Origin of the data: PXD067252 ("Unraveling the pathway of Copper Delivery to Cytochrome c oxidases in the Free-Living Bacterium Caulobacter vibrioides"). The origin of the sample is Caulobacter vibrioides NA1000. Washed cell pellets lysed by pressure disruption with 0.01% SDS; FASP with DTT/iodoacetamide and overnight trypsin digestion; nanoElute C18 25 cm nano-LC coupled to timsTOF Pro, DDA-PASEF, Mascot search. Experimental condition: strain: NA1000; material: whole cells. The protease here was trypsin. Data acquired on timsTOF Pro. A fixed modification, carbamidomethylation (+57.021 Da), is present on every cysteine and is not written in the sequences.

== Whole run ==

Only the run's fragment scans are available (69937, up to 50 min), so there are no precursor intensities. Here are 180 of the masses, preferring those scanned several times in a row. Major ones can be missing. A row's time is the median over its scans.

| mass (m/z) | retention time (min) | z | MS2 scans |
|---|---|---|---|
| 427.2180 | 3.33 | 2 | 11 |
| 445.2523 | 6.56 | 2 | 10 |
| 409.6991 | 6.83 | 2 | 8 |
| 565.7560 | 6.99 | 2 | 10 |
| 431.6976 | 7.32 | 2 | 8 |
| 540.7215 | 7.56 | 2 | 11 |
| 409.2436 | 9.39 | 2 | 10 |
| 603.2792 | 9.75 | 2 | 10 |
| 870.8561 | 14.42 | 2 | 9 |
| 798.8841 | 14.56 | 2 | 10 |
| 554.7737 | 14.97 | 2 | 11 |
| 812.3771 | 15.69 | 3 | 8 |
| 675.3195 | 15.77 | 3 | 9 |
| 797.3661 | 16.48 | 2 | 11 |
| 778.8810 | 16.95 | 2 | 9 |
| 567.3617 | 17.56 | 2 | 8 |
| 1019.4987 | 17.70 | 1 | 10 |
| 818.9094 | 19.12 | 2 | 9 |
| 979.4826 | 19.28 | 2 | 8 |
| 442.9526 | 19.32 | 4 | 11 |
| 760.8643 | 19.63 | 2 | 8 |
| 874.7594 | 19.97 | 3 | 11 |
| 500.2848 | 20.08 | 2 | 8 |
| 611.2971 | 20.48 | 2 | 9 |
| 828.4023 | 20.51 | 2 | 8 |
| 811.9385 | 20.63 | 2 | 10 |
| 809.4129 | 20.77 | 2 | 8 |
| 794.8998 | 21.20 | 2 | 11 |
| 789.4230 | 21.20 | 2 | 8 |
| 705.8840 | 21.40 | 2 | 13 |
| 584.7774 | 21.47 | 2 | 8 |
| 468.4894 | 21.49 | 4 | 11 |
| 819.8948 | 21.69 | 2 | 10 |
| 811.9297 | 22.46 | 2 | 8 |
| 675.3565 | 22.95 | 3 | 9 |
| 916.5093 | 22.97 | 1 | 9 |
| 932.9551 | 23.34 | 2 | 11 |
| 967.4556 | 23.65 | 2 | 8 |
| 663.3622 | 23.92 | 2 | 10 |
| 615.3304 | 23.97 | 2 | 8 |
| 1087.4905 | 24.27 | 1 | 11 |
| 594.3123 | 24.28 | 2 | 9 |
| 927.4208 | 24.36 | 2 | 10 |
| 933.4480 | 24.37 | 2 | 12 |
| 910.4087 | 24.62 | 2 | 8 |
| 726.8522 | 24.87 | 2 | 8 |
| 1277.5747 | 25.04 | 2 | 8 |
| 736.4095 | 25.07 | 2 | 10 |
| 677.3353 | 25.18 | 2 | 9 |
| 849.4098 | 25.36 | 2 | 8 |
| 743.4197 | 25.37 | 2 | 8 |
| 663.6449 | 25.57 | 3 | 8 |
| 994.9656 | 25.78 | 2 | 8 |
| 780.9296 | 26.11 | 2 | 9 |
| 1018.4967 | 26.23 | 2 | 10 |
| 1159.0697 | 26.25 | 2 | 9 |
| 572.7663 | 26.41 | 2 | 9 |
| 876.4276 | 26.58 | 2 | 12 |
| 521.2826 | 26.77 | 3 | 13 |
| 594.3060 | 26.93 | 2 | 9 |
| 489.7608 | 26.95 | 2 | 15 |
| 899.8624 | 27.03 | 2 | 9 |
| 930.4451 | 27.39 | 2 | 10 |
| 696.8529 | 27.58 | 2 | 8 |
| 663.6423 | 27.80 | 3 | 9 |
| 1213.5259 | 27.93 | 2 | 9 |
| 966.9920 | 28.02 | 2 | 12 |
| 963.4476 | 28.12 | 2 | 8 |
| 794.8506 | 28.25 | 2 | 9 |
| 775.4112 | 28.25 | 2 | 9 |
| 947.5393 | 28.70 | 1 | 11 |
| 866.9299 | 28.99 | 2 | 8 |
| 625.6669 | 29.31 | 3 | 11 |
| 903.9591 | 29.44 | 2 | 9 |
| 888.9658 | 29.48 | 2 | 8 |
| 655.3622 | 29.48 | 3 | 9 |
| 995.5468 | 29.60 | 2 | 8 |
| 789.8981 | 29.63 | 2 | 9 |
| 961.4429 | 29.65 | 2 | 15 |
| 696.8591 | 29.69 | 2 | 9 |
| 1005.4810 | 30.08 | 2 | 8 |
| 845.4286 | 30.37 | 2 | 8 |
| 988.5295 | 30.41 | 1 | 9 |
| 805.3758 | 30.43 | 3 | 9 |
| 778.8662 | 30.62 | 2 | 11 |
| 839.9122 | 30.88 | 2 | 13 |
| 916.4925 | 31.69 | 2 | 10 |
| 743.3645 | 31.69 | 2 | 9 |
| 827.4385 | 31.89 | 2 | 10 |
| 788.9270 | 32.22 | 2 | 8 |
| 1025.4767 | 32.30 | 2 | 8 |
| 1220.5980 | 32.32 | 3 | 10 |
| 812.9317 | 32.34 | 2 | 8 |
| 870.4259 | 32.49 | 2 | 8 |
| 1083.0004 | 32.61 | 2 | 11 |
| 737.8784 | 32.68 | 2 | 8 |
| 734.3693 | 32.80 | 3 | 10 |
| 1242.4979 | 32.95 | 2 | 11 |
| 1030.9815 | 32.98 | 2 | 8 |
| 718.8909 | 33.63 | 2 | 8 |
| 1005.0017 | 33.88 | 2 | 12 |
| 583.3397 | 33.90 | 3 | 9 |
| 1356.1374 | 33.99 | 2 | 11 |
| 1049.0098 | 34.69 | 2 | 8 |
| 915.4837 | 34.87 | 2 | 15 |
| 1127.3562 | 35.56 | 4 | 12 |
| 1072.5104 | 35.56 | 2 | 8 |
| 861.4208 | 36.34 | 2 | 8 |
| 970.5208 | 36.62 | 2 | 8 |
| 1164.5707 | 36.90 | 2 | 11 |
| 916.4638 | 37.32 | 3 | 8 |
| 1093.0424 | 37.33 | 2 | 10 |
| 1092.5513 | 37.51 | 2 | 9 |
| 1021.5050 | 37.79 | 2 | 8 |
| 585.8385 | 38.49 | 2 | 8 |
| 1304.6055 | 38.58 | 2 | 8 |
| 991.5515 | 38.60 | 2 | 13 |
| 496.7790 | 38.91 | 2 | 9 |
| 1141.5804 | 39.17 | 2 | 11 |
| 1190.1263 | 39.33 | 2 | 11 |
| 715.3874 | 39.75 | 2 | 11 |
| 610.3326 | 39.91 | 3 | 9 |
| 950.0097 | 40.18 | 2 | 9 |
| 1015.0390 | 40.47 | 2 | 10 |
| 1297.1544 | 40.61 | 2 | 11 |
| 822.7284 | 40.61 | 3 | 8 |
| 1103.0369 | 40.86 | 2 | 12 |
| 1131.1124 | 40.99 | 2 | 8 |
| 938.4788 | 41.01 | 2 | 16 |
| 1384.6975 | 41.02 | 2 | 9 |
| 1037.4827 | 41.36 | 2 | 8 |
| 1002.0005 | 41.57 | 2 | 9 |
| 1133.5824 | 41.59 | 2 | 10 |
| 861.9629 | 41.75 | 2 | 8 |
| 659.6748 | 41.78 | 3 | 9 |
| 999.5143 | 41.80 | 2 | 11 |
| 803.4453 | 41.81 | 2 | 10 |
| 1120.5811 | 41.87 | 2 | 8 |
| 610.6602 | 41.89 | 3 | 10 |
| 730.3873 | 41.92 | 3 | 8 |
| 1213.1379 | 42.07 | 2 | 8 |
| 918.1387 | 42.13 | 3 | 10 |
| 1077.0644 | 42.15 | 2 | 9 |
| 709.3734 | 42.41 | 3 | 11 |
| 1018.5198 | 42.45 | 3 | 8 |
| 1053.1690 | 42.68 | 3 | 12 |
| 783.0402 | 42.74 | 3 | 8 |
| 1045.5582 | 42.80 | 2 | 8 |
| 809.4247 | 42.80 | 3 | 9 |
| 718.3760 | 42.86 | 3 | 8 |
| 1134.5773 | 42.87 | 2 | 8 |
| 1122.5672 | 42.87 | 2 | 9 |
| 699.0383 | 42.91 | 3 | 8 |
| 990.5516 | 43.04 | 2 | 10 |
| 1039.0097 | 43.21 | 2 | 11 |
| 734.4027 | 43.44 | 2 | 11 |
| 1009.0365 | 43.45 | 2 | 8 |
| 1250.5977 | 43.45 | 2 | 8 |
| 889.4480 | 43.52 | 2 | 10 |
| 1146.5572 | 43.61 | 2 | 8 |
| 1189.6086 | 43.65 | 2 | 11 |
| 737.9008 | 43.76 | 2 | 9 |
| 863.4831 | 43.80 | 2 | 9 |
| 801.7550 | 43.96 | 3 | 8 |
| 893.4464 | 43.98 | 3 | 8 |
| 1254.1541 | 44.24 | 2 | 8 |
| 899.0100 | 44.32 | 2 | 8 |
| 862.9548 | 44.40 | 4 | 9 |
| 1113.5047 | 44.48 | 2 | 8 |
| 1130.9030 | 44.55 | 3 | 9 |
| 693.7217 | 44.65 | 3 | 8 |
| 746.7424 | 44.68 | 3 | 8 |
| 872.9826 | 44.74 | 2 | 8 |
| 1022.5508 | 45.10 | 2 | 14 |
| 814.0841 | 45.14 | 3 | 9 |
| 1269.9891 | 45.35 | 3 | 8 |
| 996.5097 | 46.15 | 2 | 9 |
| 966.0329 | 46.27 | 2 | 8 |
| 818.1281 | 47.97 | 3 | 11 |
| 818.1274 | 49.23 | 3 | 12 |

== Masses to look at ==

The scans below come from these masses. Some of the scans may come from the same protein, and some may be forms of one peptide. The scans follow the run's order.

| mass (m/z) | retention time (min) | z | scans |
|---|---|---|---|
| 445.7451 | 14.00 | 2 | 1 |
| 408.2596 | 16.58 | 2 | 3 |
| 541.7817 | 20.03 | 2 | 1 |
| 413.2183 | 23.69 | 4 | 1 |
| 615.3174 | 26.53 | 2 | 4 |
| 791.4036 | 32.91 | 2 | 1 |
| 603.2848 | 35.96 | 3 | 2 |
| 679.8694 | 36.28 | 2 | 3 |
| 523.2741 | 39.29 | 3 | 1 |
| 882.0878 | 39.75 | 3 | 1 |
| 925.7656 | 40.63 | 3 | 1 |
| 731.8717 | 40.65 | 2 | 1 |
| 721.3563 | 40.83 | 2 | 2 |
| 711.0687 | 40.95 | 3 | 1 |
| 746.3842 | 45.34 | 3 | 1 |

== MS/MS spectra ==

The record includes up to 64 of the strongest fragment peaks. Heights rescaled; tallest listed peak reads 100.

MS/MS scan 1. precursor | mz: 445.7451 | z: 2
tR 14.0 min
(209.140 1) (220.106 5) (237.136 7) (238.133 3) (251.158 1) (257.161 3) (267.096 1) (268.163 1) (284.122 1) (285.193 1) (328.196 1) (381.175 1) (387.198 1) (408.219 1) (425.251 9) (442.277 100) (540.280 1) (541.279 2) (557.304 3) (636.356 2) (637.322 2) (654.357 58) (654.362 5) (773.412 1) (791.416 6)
Call: VHPDPAVR (99%)
Source protein: 3-methylmercaptopropionyl-CoA dehydrogenase (CCNA_00078, A0A0H3C3Q3)
Fragment assignments: y4 at 442.277 | y6 at 654.357 | y4-NH3 at 425.251 | b2 at 237.136 | y7 at 791.416 | y5 at 557.304 | y2-NH3 at 257.161 | y3-NH3 at 328.196 | y7-H2O at 773.412 | int PAV at 268.163 | int PDPA at 381.175 | int DPA at 284.122 | a2 at 209.140 | y5-NH3 at 540.280

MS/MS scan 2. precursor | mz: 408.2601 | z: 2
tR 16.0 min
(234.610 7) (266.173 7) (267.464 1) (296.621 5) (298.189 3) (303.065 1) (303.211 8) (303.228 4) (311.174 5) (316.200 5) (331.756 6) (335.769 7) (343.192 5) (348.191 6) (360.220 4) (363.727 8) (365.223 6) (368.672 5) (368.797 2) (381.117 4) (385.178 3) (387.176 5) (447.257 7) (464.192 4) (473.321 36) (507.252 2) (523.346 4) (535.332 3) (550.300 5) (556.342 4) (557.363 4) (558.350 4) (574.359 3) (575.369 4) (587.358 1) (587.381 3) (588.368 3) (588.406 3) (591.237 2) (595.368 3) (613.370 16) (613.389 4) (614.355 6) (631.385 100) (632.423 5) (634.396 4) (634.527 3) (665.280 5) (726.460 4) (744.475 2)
Call: ALGTGLKR (98%)
Source protein: Holo-[acyl-carrier-protein] synthase (acpS, B8H624)
Fragment assignments: y6 at 631.385 | y4 at 473.321 | y6-H2O at 613.370 | y7-H2O 2+ at 363.727 | y2 at 303.211 | y6-NH3 at 614.355 | b4 at 343.192 | y6 2+ at 316.200 | y7-H2O at 726.460 | y5 at 574.359 | y7 at 744.475

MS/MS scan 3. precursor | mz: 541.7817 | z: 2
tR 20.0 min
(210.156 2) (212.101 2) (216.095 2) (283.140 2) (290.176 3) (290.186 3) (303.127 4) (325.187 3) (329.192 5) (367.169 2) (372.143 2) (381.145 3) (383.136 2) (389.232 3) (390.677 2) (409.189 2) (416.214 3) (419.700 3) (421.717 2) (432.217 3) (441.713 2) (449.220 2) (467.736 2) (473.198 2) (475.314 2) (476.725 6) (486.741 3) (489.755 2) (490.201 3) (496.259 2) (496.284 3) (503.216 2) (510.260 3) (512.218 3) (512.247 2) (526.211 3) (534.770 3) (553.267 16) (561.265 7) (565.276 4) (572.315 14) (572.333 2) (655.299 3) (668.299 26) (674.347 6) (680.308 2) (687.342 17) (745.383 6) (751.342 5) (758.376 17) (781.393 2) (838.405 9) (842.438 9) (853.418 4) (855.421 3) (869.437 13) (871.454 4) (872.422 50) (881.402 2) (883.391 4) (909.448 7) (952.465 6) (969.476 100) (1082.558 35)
Call: IPNADGSVGPR (99%)
Source protein: 3-methylmercaptopropionyl-CoA dehydrogenase (CCNA_00078, A0A0H3C3Q3)
Fragment assignments: y10 at 969.476 | y9 at 872.422 | p at 1082.558 | y7 at 687.342 | y8 at 758.376 | y6 at 572.315 | y10-NH3 2+ at 476.725 | y3 at 329.192 | b3 at 325.187 | b7 at 655.299 | int PN at 212.101 | int PNA at 283.140

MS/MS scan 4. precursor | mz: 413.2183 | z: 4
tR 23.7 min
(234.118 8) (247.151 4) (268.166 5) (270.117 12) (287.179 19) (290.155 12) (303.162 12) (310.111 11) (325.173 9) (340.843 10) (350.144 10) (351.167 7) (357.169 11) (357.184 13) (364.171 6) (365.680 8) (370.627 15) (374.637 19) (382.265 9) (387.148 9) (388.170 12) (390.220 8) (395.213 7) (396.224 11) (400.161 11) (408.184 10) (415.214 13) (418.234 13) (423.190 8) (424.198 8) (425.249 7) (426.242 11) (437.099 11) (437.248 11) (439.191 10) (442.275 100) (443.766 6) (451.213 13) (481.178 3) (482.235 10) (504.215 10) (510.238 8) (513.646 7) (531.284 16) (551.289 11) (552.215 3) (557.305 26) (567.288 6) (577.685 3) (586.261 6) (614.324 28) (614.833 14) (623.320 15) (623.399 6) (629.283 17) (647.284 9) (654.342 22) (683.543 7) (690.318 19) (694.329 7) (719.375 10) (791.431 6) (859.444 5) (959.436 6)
Call: LHGDLSHVHPDPAVR (45%)
Source protein: 3-methylmercaptopropionyl-CoA dehydrogenase (CCNA_00078, A0A0H3C3Q3), if the peptide is right
Fragment assignments: y4 at 442.275 | y11 2+ at 614.324 | y5 at 557.305 | b6 at 623.320 | b6-H2O 2+ at 303.162 | int LSHV at 437.248 | int HPD at 350.144 | b4 at 423.190 | y4-NH3 at 425.249 | y7 at 791.431 | int PAV at 268.166 | b8 at 859.444

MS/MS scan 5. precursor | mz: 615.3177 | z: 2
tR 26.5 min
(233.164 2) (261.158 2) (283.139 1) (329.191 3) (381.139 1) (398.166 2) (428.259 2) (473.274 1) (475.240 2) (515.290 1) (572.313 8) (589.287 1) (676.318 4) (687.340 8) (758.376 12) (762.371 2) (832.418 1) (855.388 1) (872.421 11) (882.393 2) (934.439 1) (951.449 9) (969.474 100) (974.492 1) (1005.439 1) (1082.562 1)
Against scan 3, the neutral mass is about 147.07 Da heavier. The peaks in common include scan 3's y3, y6, y7, y8, y9 and y10.
Call: FIPNADGSVGPR (99%)
Source protein: 3-methylmercaptopropionyl-CoA dehydrogenase (CCNA_00078, A0A0H3C3Q3)
Fragment assignments: y10 at 969.474 | y8 at 758.376 | y9 at 872.421 | y10-H2O at 951.449 | y6 at 572.313 | y7 at 687.340 | y3 at 329.191 | y4 at 428.259 | a2 at 233.164 | int PNAD at 398.166 | b2 at 261.158 | y5 at 515.290 | y11 at 1082.562 | y9-NH3 at 855.388 | int PNA at 283.139

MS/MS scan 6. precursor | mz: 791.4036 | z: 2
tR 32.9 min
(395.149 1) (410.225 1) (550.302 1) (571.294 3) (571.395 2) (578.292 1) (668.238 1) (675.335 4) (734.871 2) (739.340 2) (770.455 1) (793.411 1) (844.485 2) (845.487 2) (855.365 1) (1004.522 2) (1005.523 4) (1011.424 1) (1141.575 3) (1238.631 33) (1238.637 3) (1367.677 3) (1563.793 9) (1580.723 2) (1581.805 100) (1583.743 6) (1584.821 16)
Call: LTEPHCGTDLGLLR (99%)
Source protein: 3-methylmercaptopropionyl-CoA dehydrogenase (CCNA_00078, A0A0H3C3Q3)
Fragment assignments: p at 1581.805 | y11 at 1238.631 | y12-H2O 2+ at 675.335 | y12 at 1367.677 | y10 2+ at 571.294 | y10 at 1141.575 | y13 2+ at 734.871 | y9 at 1004.522 | y5 at 571.395 | y8 at 844.485 | int PHC at 395.149 | b9 at 1011.424 | b5 at 578.292 | a5 at 550.302

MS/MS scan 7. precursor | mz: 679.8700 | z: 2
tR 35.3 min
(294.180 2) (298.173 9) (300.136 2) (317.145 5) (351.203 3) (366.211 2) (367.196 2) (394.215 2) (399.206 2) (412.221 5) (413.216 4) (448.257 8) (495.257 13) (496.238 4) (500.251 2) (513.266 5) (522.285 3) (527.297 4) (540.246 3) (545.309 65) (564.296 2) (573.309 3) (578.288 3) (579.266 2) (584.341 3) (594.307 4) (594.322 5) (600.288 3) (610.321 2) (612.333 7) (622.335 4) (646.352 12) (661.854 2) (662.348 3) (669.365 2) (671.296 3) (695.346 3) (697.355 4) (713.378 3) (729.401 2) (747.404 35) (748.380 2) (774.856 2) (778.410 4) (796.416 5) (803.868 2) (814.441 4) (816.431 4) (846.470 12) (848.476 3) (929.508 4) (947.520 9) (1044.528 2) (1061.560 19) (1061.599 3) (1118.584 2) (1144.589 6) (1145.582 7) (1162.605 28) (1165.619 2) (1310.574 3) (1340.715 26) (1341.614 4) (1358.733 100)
Call: PVTNTVTTPPGFK (99%)
Source protein: 3-methylmercaptopropionyl-CoA dehydrogenase (CCNA_00078, A0A0H3C3Q3)
Fragment assignments: p at 1358.733 | y5 at 545.309 | y7 at 747.404 | y11 at 1162.605 | y10 at 1061.560 | b5-H2O at 495.257 | y6 at 646.352 | y8 at 846.470 | y9 at 947.520 | b3 at 298.173 | y4 at 448.257 | b6 at 612.333 | y11-NH3 at 1145.582 | y11-H2O at 1144.589 | int TNT at 317.145 | b6-H2O at 594.322 | b4 at 412.221 | b5 at 513.266 | b8-H2O at 796.416 | b8 at 814.441 | y9-H2O at 929.508 | b5-NH3 at 496.238 | y12-H2O 2+ at 622.335 | y3 at 351.203 | b7 at 713.378 | y10-H2O 2+ at 522.285 | a6 at 584.341 | b4-H2O at 394.215 | y10-NH3 at 1044.528 | y7-H2O at 729.401 | y2 at 294.180

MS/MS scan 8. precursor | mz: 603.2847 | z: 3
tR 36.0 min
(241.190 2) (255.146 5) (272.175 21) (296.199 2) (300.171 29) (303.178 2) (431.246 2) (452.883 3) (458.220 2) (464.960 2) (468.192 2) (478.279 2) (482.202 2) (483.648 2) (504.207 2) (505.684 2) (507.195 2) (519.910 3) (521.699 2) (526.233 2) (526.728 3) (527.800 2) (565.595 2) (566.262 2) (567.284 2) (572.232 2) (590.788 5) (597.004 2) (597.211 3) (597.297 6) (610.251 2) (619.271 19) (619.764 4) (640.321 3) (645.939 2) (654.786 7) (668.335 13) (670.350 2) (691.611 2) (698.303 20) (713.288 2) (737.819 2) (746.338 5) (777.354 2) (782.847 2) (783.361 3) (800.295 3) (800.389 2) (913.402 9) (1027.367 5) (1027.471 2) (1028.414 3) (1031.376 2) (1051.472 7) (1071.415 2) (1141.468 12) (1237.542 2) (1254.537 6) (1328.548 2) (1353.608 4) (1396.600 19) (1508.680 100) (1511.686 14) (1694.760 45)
Call: IWISAGEHDMADNIVH (99%)
Source protein: 3-methylmercaptopropionyl-CoA dehydrogenase (CCNA_00078, A0A0H3C3Q3)
Fragment assignments: y14 at 1508.680 | y15 at 1694.760 | b2 at 300.171 | a2 at 272.175 | y13 2+ at 698.303 | y11 2+ at 619.271 | y6 at 668.335 | y9 at 1051.472 | y12 2+ at 654.786 | y5 at 597.297 | y2 at 255.146 | y14-NH3 2+ at 746.338 | y11-H2O 2+ at 610.251 | y15 3+ at 565.595 | y11 at 1237.542 | y9 2+ at 526.233 | b14 2+ at 777.354

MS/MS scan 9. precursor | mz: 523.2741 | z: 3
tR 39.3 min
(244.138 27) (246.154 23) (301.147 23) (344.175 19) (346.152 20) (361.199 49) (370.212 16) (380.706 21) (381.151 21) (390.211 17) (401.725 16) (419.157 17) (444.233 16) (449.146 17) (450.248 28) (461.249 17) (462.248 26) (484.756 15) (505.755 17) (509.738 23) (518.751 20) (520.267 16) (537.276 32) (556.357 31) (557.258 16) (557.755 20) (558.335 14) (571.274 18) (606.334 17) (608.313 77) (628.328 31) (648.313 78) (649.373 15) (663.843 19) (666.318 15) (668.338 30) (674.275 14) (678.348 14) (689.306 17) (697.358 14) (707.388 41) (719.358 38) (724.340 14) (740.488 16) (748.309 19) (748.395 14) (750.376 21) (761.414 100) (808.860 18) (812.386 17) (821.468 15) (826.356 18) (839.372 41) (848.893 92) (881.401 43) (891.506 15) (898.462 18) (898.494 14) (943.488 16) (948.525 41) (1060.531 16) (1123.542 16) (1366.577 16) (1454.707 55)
Call: IEALDQHLWTWR (99%)
Source protein: DNA polymerase III, chi subunit (CCNA_01764, A0A0H3C8Z4)
Fragment assignments: y5 at 761.414 | y4 at 648.313 | y11 at 1454.707 | y2 at 361.199 | y11-NH3 2+ at 719.358 | y3 at 462.248 | int DQH at 381.151 | y2-NH3 at 344.175 | y8 2+ at 571.274 | y6 at 898.462 | y3-H2O at 444.233 | y8-H2O at 1123.542 | b11 2+ at 697.358

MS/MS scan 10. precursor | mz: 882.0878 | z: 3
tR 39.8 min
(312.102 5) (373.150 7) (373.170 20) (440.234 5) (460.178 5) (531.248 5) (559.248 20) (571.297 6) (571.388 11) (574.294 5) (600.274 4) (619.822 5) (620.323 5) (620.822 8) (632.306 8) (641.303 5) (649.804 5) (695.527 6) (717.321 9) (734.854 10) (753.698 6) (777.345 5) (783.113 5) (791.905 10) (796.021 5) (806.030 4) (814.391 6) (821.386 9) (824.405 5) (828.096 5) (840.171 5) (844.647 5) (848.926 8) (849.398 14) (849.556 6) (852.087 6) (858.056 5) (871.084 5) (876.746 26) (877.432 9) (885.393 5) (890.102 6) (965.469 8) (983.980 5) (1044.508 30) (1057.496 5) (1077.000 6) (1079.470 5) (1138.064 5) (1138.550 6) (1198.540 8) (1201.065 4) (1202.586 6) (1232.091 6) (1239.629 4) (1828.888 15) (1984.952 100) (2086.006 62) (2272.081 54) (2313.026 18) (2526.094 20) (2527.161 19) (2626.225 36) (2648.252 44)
Relative to scan 6, this peptide measures about 1062.45 Da heavier. Shared peaks include that scan's y5, y10 2+ and y13 2+.
Call: VSGEWTGTMNLTEPHCGTDLGLLR (90%)
Source protein: 3-methylmercaptopropionyl-CoA dehydrogenase (CCNA_00078, A0A0H3C3Q3)
Fragment assignments: y18 at 1984.952 | y19 at 2086.006 | y20 at 2272.081 | b5 at 559.248 | b4 at 373.170 | y23-H2O at 2527.161 | y5 at 571.388 | y13 2+ at 734.854 | b7 at 717.321 | int GEW at 373.150 | y10 2+ at 571.297 | y11 2+ at 619.822 | y11 2+ isotope at 620.323 | y18-H2O 2+ at 983.980 | y21 2+ at 1201.065

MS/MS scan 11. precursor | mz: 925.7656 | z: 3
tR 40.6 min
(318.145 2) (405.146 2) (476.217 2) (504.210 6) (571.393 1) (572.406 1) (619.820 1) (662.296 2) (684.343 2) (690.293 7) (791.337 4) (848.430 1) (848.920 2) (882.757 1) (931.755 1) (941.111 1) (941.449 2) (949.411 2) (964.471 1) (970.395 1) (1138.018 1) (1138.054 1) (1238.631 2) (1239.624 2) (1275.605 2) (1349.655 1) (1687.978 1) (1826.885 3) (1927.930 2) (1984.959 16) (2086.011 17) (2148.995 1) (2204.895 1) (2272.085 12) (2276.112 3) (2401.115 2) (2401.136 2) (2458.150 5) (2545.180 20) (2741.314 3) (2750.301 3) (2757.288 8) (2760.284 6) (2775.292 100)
Relative to scan 10, this peptide measures about 131.03 Da heavier. The peaks in common include scan 10's y5, y11 2+, y18, y19 and y20. Moved by the same mass: scan 10's b4 to 504.210 (b5 here), b5 to 690.293 (b6 here).
Call: MVSGEWTGTMNLTEPHCGTDLGLLR (99%)
Source protein: 3-methylmercaptopropionyl-CoA dehydrogenase (CCNA_00078, A0A0H3C3Q3)
Fragment assignments: p at 2775.292 | y23 at 2545.180 | y19 at 2086.011 | y18 at 1984.959 | y20 at 2272.085 | b6 at 690.293 | b5 at 504.210 | y22 at 2458.150 | b7 at 791.337 | y16 at 1826.885 | y11 isotope at 1239.624 | a5 at 476.217 | b3 at 318.145 | y17 at 1927.930 | a6 at 662.296 | y11 at 1238.631 | y21 at 2401.136 | b9 at 949.411 | y12 2+ at 684.343 | y12-H2O at 1349.655 | b20 at 2204.895 | y17 2+ at 964.471 | y11 2+ at 619.820 | y5 at 571.393 | y15 2+ at 848.430

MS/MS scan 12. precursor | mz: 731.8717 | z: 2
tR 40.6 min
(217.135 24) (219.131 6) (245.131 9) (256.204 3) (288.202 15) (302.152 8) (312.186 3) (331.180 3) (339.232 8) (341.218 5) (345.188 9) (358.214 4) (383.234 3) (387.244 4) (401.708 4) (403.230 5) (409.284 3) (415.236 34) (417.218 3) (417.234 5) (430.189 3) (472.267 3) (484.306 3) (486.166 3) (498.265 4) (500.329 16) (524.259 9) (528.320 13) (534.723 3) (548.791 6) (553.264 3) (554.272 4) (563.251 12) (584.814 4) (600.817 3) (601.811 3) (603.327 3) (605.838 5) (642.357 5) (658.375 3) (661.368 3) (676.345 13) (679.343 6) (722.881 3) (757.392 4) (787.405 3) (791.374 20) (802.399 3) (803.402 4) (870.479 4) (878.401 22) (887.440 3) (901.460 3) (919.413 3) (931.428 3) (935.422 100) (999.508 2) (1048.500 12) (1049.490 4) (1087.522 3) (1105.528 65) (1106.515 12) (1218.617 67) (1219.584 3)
Call: MIIGIGSDLCDIR (99%)
Source protein: Holo-[acyl-carrier-protein] synthase (acpS, B8H624)
Fragment assignments: y8 at 935.422 | y11 at 1218.617 | y10 at 1105.528 | b4 at 415.236 | a2 at 217.135 | y7 at 878.401 | y6 at 791.374 | a5 at 500.329 | y2 at 288.202 | b5 at 528.320 | y5 at 676.345 | y9 at 1048.500 | y4 at 563.251 | b2 at 245.131 | y3 at 403.230 | int IGIG at 341.218 | a4 at 387.244 | b3 at 358.214 | b8 at 787.405 | y10-H2O at 1087.522 | y10 2+ at 553.264

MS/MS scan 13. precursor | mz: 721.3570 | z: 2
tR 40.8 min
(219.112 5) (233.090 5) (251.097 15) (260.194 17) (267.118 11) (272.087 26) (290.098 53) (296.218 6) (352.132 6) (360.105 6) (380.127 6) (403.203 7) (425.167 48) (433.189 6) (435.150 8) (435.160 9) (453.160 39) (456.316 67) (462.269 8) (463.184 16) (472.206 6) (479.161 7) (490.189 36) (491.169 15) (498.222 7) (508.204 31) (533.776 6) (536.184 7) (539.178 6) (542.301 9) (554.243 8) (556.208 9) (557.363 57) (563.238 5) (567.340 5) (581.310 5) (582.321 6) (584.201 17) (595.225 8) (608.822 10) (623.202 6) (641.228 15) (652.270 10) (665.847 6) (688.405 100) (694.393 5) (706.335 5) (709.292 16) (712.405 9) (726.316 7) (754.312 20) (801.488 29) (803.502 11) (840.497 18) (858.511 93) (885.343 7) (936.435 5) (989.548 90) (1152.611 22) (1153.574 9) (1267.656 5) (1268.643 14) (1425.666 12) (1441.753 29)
Call: SSDYMGLMTPVLK (99%)
Source protein: 3-methylmercaptopropionyl-CoA dehydrogenase (CCNA_00078, A0A0H3C3Q3)
Fragment assignments: y6 at 688.405 | y8 at 858.511 | y9 at 989.548 | y4 at 456.316 | y5 at 557.363 | b3 at 290.098 | a4 at 425.167 | b4 at 453.160 | y7 at 801.488 | b3-H2O at 272.087 | y10 at 1152.611 | b7 at 754.312 | y8-H2O at 840.497 | y2 at 260.194 | b5 at 584.201 | b6 at 641.228 | a5 at 556.208 | b4-H2O at 435.150 | b8 at 885.343 | int GLMT at 403.203 | a7 at 726.316 | int MGLM at 433.189 | int YMG at 352.132

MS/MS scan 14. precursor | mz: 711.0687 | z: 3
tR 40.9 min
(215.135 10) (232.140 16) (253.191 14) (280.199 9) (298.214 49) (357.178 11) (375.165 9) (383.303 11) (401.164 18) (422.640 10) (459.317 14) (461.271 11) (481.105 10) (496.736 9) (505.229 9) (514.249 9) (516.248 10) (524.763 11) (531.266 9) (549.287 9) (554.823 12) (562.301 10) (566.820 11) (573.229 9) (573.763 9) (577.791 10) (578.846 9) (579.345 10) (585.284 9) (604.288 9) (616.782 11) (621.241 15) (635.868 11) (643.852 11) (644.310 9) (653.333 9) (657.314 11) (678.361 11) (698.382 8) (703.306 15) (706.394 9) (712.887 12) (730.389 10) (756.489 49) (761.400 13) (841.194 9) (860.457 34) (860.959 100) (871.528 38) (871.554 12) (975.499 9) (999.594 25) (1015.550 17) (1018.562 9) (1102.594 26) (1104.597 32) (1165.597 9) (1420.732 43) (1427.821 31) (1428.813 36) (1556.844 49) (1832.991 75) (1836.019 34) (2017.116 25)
Call: IALIYEGTNGVQALDLVGRK with an M+1 precursor (90%)
Source protein: 3-methylmercaptopropionyl-CoA dehydrogenase (CCNA_00078, A0A0H3C3Q3)
Fragment assignments: y16 2+ isotope at 860.959 | y17 at 1832.991 | b3 at 298.214 | y15 at 1556.844 | y16 2+ at 860.457 | y9 at 999.594 | y19 at 2017.116

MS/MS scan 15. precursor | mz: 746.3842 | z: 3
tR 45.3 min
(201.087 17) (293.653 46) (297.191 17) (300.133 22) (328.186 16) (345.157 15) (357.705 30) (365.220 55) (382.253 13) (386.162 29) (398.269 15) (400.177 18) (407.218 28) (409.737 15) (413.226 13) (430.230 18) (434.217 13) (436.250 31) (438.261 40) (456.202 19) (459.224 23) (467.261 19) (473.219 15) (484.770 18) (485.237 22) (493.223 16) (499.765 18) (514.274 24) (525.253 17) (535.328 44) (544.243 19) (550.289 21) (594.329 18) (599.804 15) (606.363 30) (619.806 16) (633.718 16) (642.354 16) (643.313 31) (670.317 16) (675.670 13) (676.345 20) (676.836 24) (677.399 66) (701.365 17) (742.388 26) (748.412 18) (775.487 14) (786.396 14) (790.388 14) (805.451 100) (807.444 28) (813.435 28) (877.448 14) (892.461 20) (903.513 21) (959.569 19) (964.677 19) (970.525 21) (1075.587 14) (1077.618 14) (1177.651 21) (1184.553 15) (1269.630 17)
Call: LGVGMQGVAQGEAAYQAAVAFAK (90%)
Source protein: 3-methylmercaptopropionyl-CoA dehydrogenase (CCNA_00078, A0A0H3C3Q3)
Fragment assignments: y8 at 805.451 | y7 at 677.399 | y3 at 365.220 | y5 at 535.328 | y4 at 436.250 | b7 at 643.313 | y6 at 606.363 | b9 at 813.435 | b8 at 742.388 | y9 2+ at 484.770 | b14 at 1269.630 | int GVGM at 345.157

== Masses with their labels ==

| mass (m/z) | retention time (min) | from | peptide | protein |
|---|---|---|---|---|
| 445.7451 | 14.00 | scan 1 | VHPDPAVR | 3-methylmercaptopropionyl-CoA dehydrogenase (A0A0H3C3Q3) |
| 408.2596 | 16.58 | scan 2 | ALGTGLKR | acpS |
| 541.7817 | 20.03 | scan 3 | IPNADGSVGPR | 3-methylmercaptopropionyl-CoA dehydrogenase (A0A0H3C3Q3) |
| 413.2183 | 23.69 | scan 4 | LHGDLSHVHPDPAVR (only a guess) | 3-methylmercaptopropionyl-CoA dehydrogenase (A0A0H3C3Q3), if the peptide is right |
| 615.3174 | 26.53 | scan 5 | FIPNADGSVGPR | 3-methylmercaptopropionyl-CoA dehydrogenase (A0A0H3C3Q3) |
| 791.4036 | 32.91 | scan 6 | LTEPHCGTDLGLLR | 3-methylmercaptopropionyl-CoA dehydrogenase (A0A0H3C3Q3) |
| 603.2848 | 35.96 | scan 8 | IWISAGEHDMADNIVH | 3-methylmercaptopropionyl-CoA dehydrogenase (A0A0H3C3Q3) |
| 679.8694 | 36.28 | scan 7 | PVTNTVTTPPGFK | 3-methylmercaptopropionyl-CoA dehydrogenase (A0A0H3C3Q3) |
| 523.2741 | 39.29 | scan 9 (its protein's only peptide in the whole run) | IEALDQHLWTWR | DNA polymerase III, chi subunit (A0A0H3C8Z4) (rests on one peptide) |
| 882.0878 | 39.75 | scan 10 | VSGEWTGTMNLTEPHCGTDLGLLR | 3-methylmercaptopropionyl-CoA dehydrogenase (A0A0H3C3Q3) |
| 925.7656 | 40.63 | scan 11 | MVSGEWTGTMNLTEPHCGTDLGLLR | 3-methylmercaptopropionyl-CoA dehydrogenase (A0A0H3C3Q3) |
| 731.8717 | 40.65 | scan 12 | MIIGIGSDLCDIR | acpS |
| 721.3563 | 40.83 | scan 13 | SSDYMGLMTPVLK | 3-methylmercaptopropionyl-CoA dehydrogenase (A0A0H3C3Q3) |
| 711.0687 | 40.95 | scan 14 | IALIYEGTNGVQALDLVGRK with an M+1 precursor | 3-methylmercaptopropionyl-CoA dehydrogenase (A0A0H3C3Q3) |
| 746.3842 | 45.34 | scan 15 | LGVGMQGVAQGEAAYQAAVAFAK | 3-methylmercaptopropionyl-CoA dehydrogenase (A0A0H3C3Q3) |

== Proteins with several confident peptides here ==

- Scans 1, 3, 5, 6, 7, 8, 10, 11, 13, 14 and 15: 11 peptides of 3-methylmercaptopropionyl-CoA dehydrogenase (CCNA_00078, A0A0H3C3Q3). These scans cover residues 68-80, 154-178, 196-211, 235-246, 298-320, 377-384, 387-399 and 437-456 of its 597 residues. Scan 4 may belong here too.
- Scans 2 and 12: 2 peptides of Holo-[acyl-carrier-protein] synthase (acpS, B8H624). These scans cover residues 1-13 and 62-69 of its 133 residues.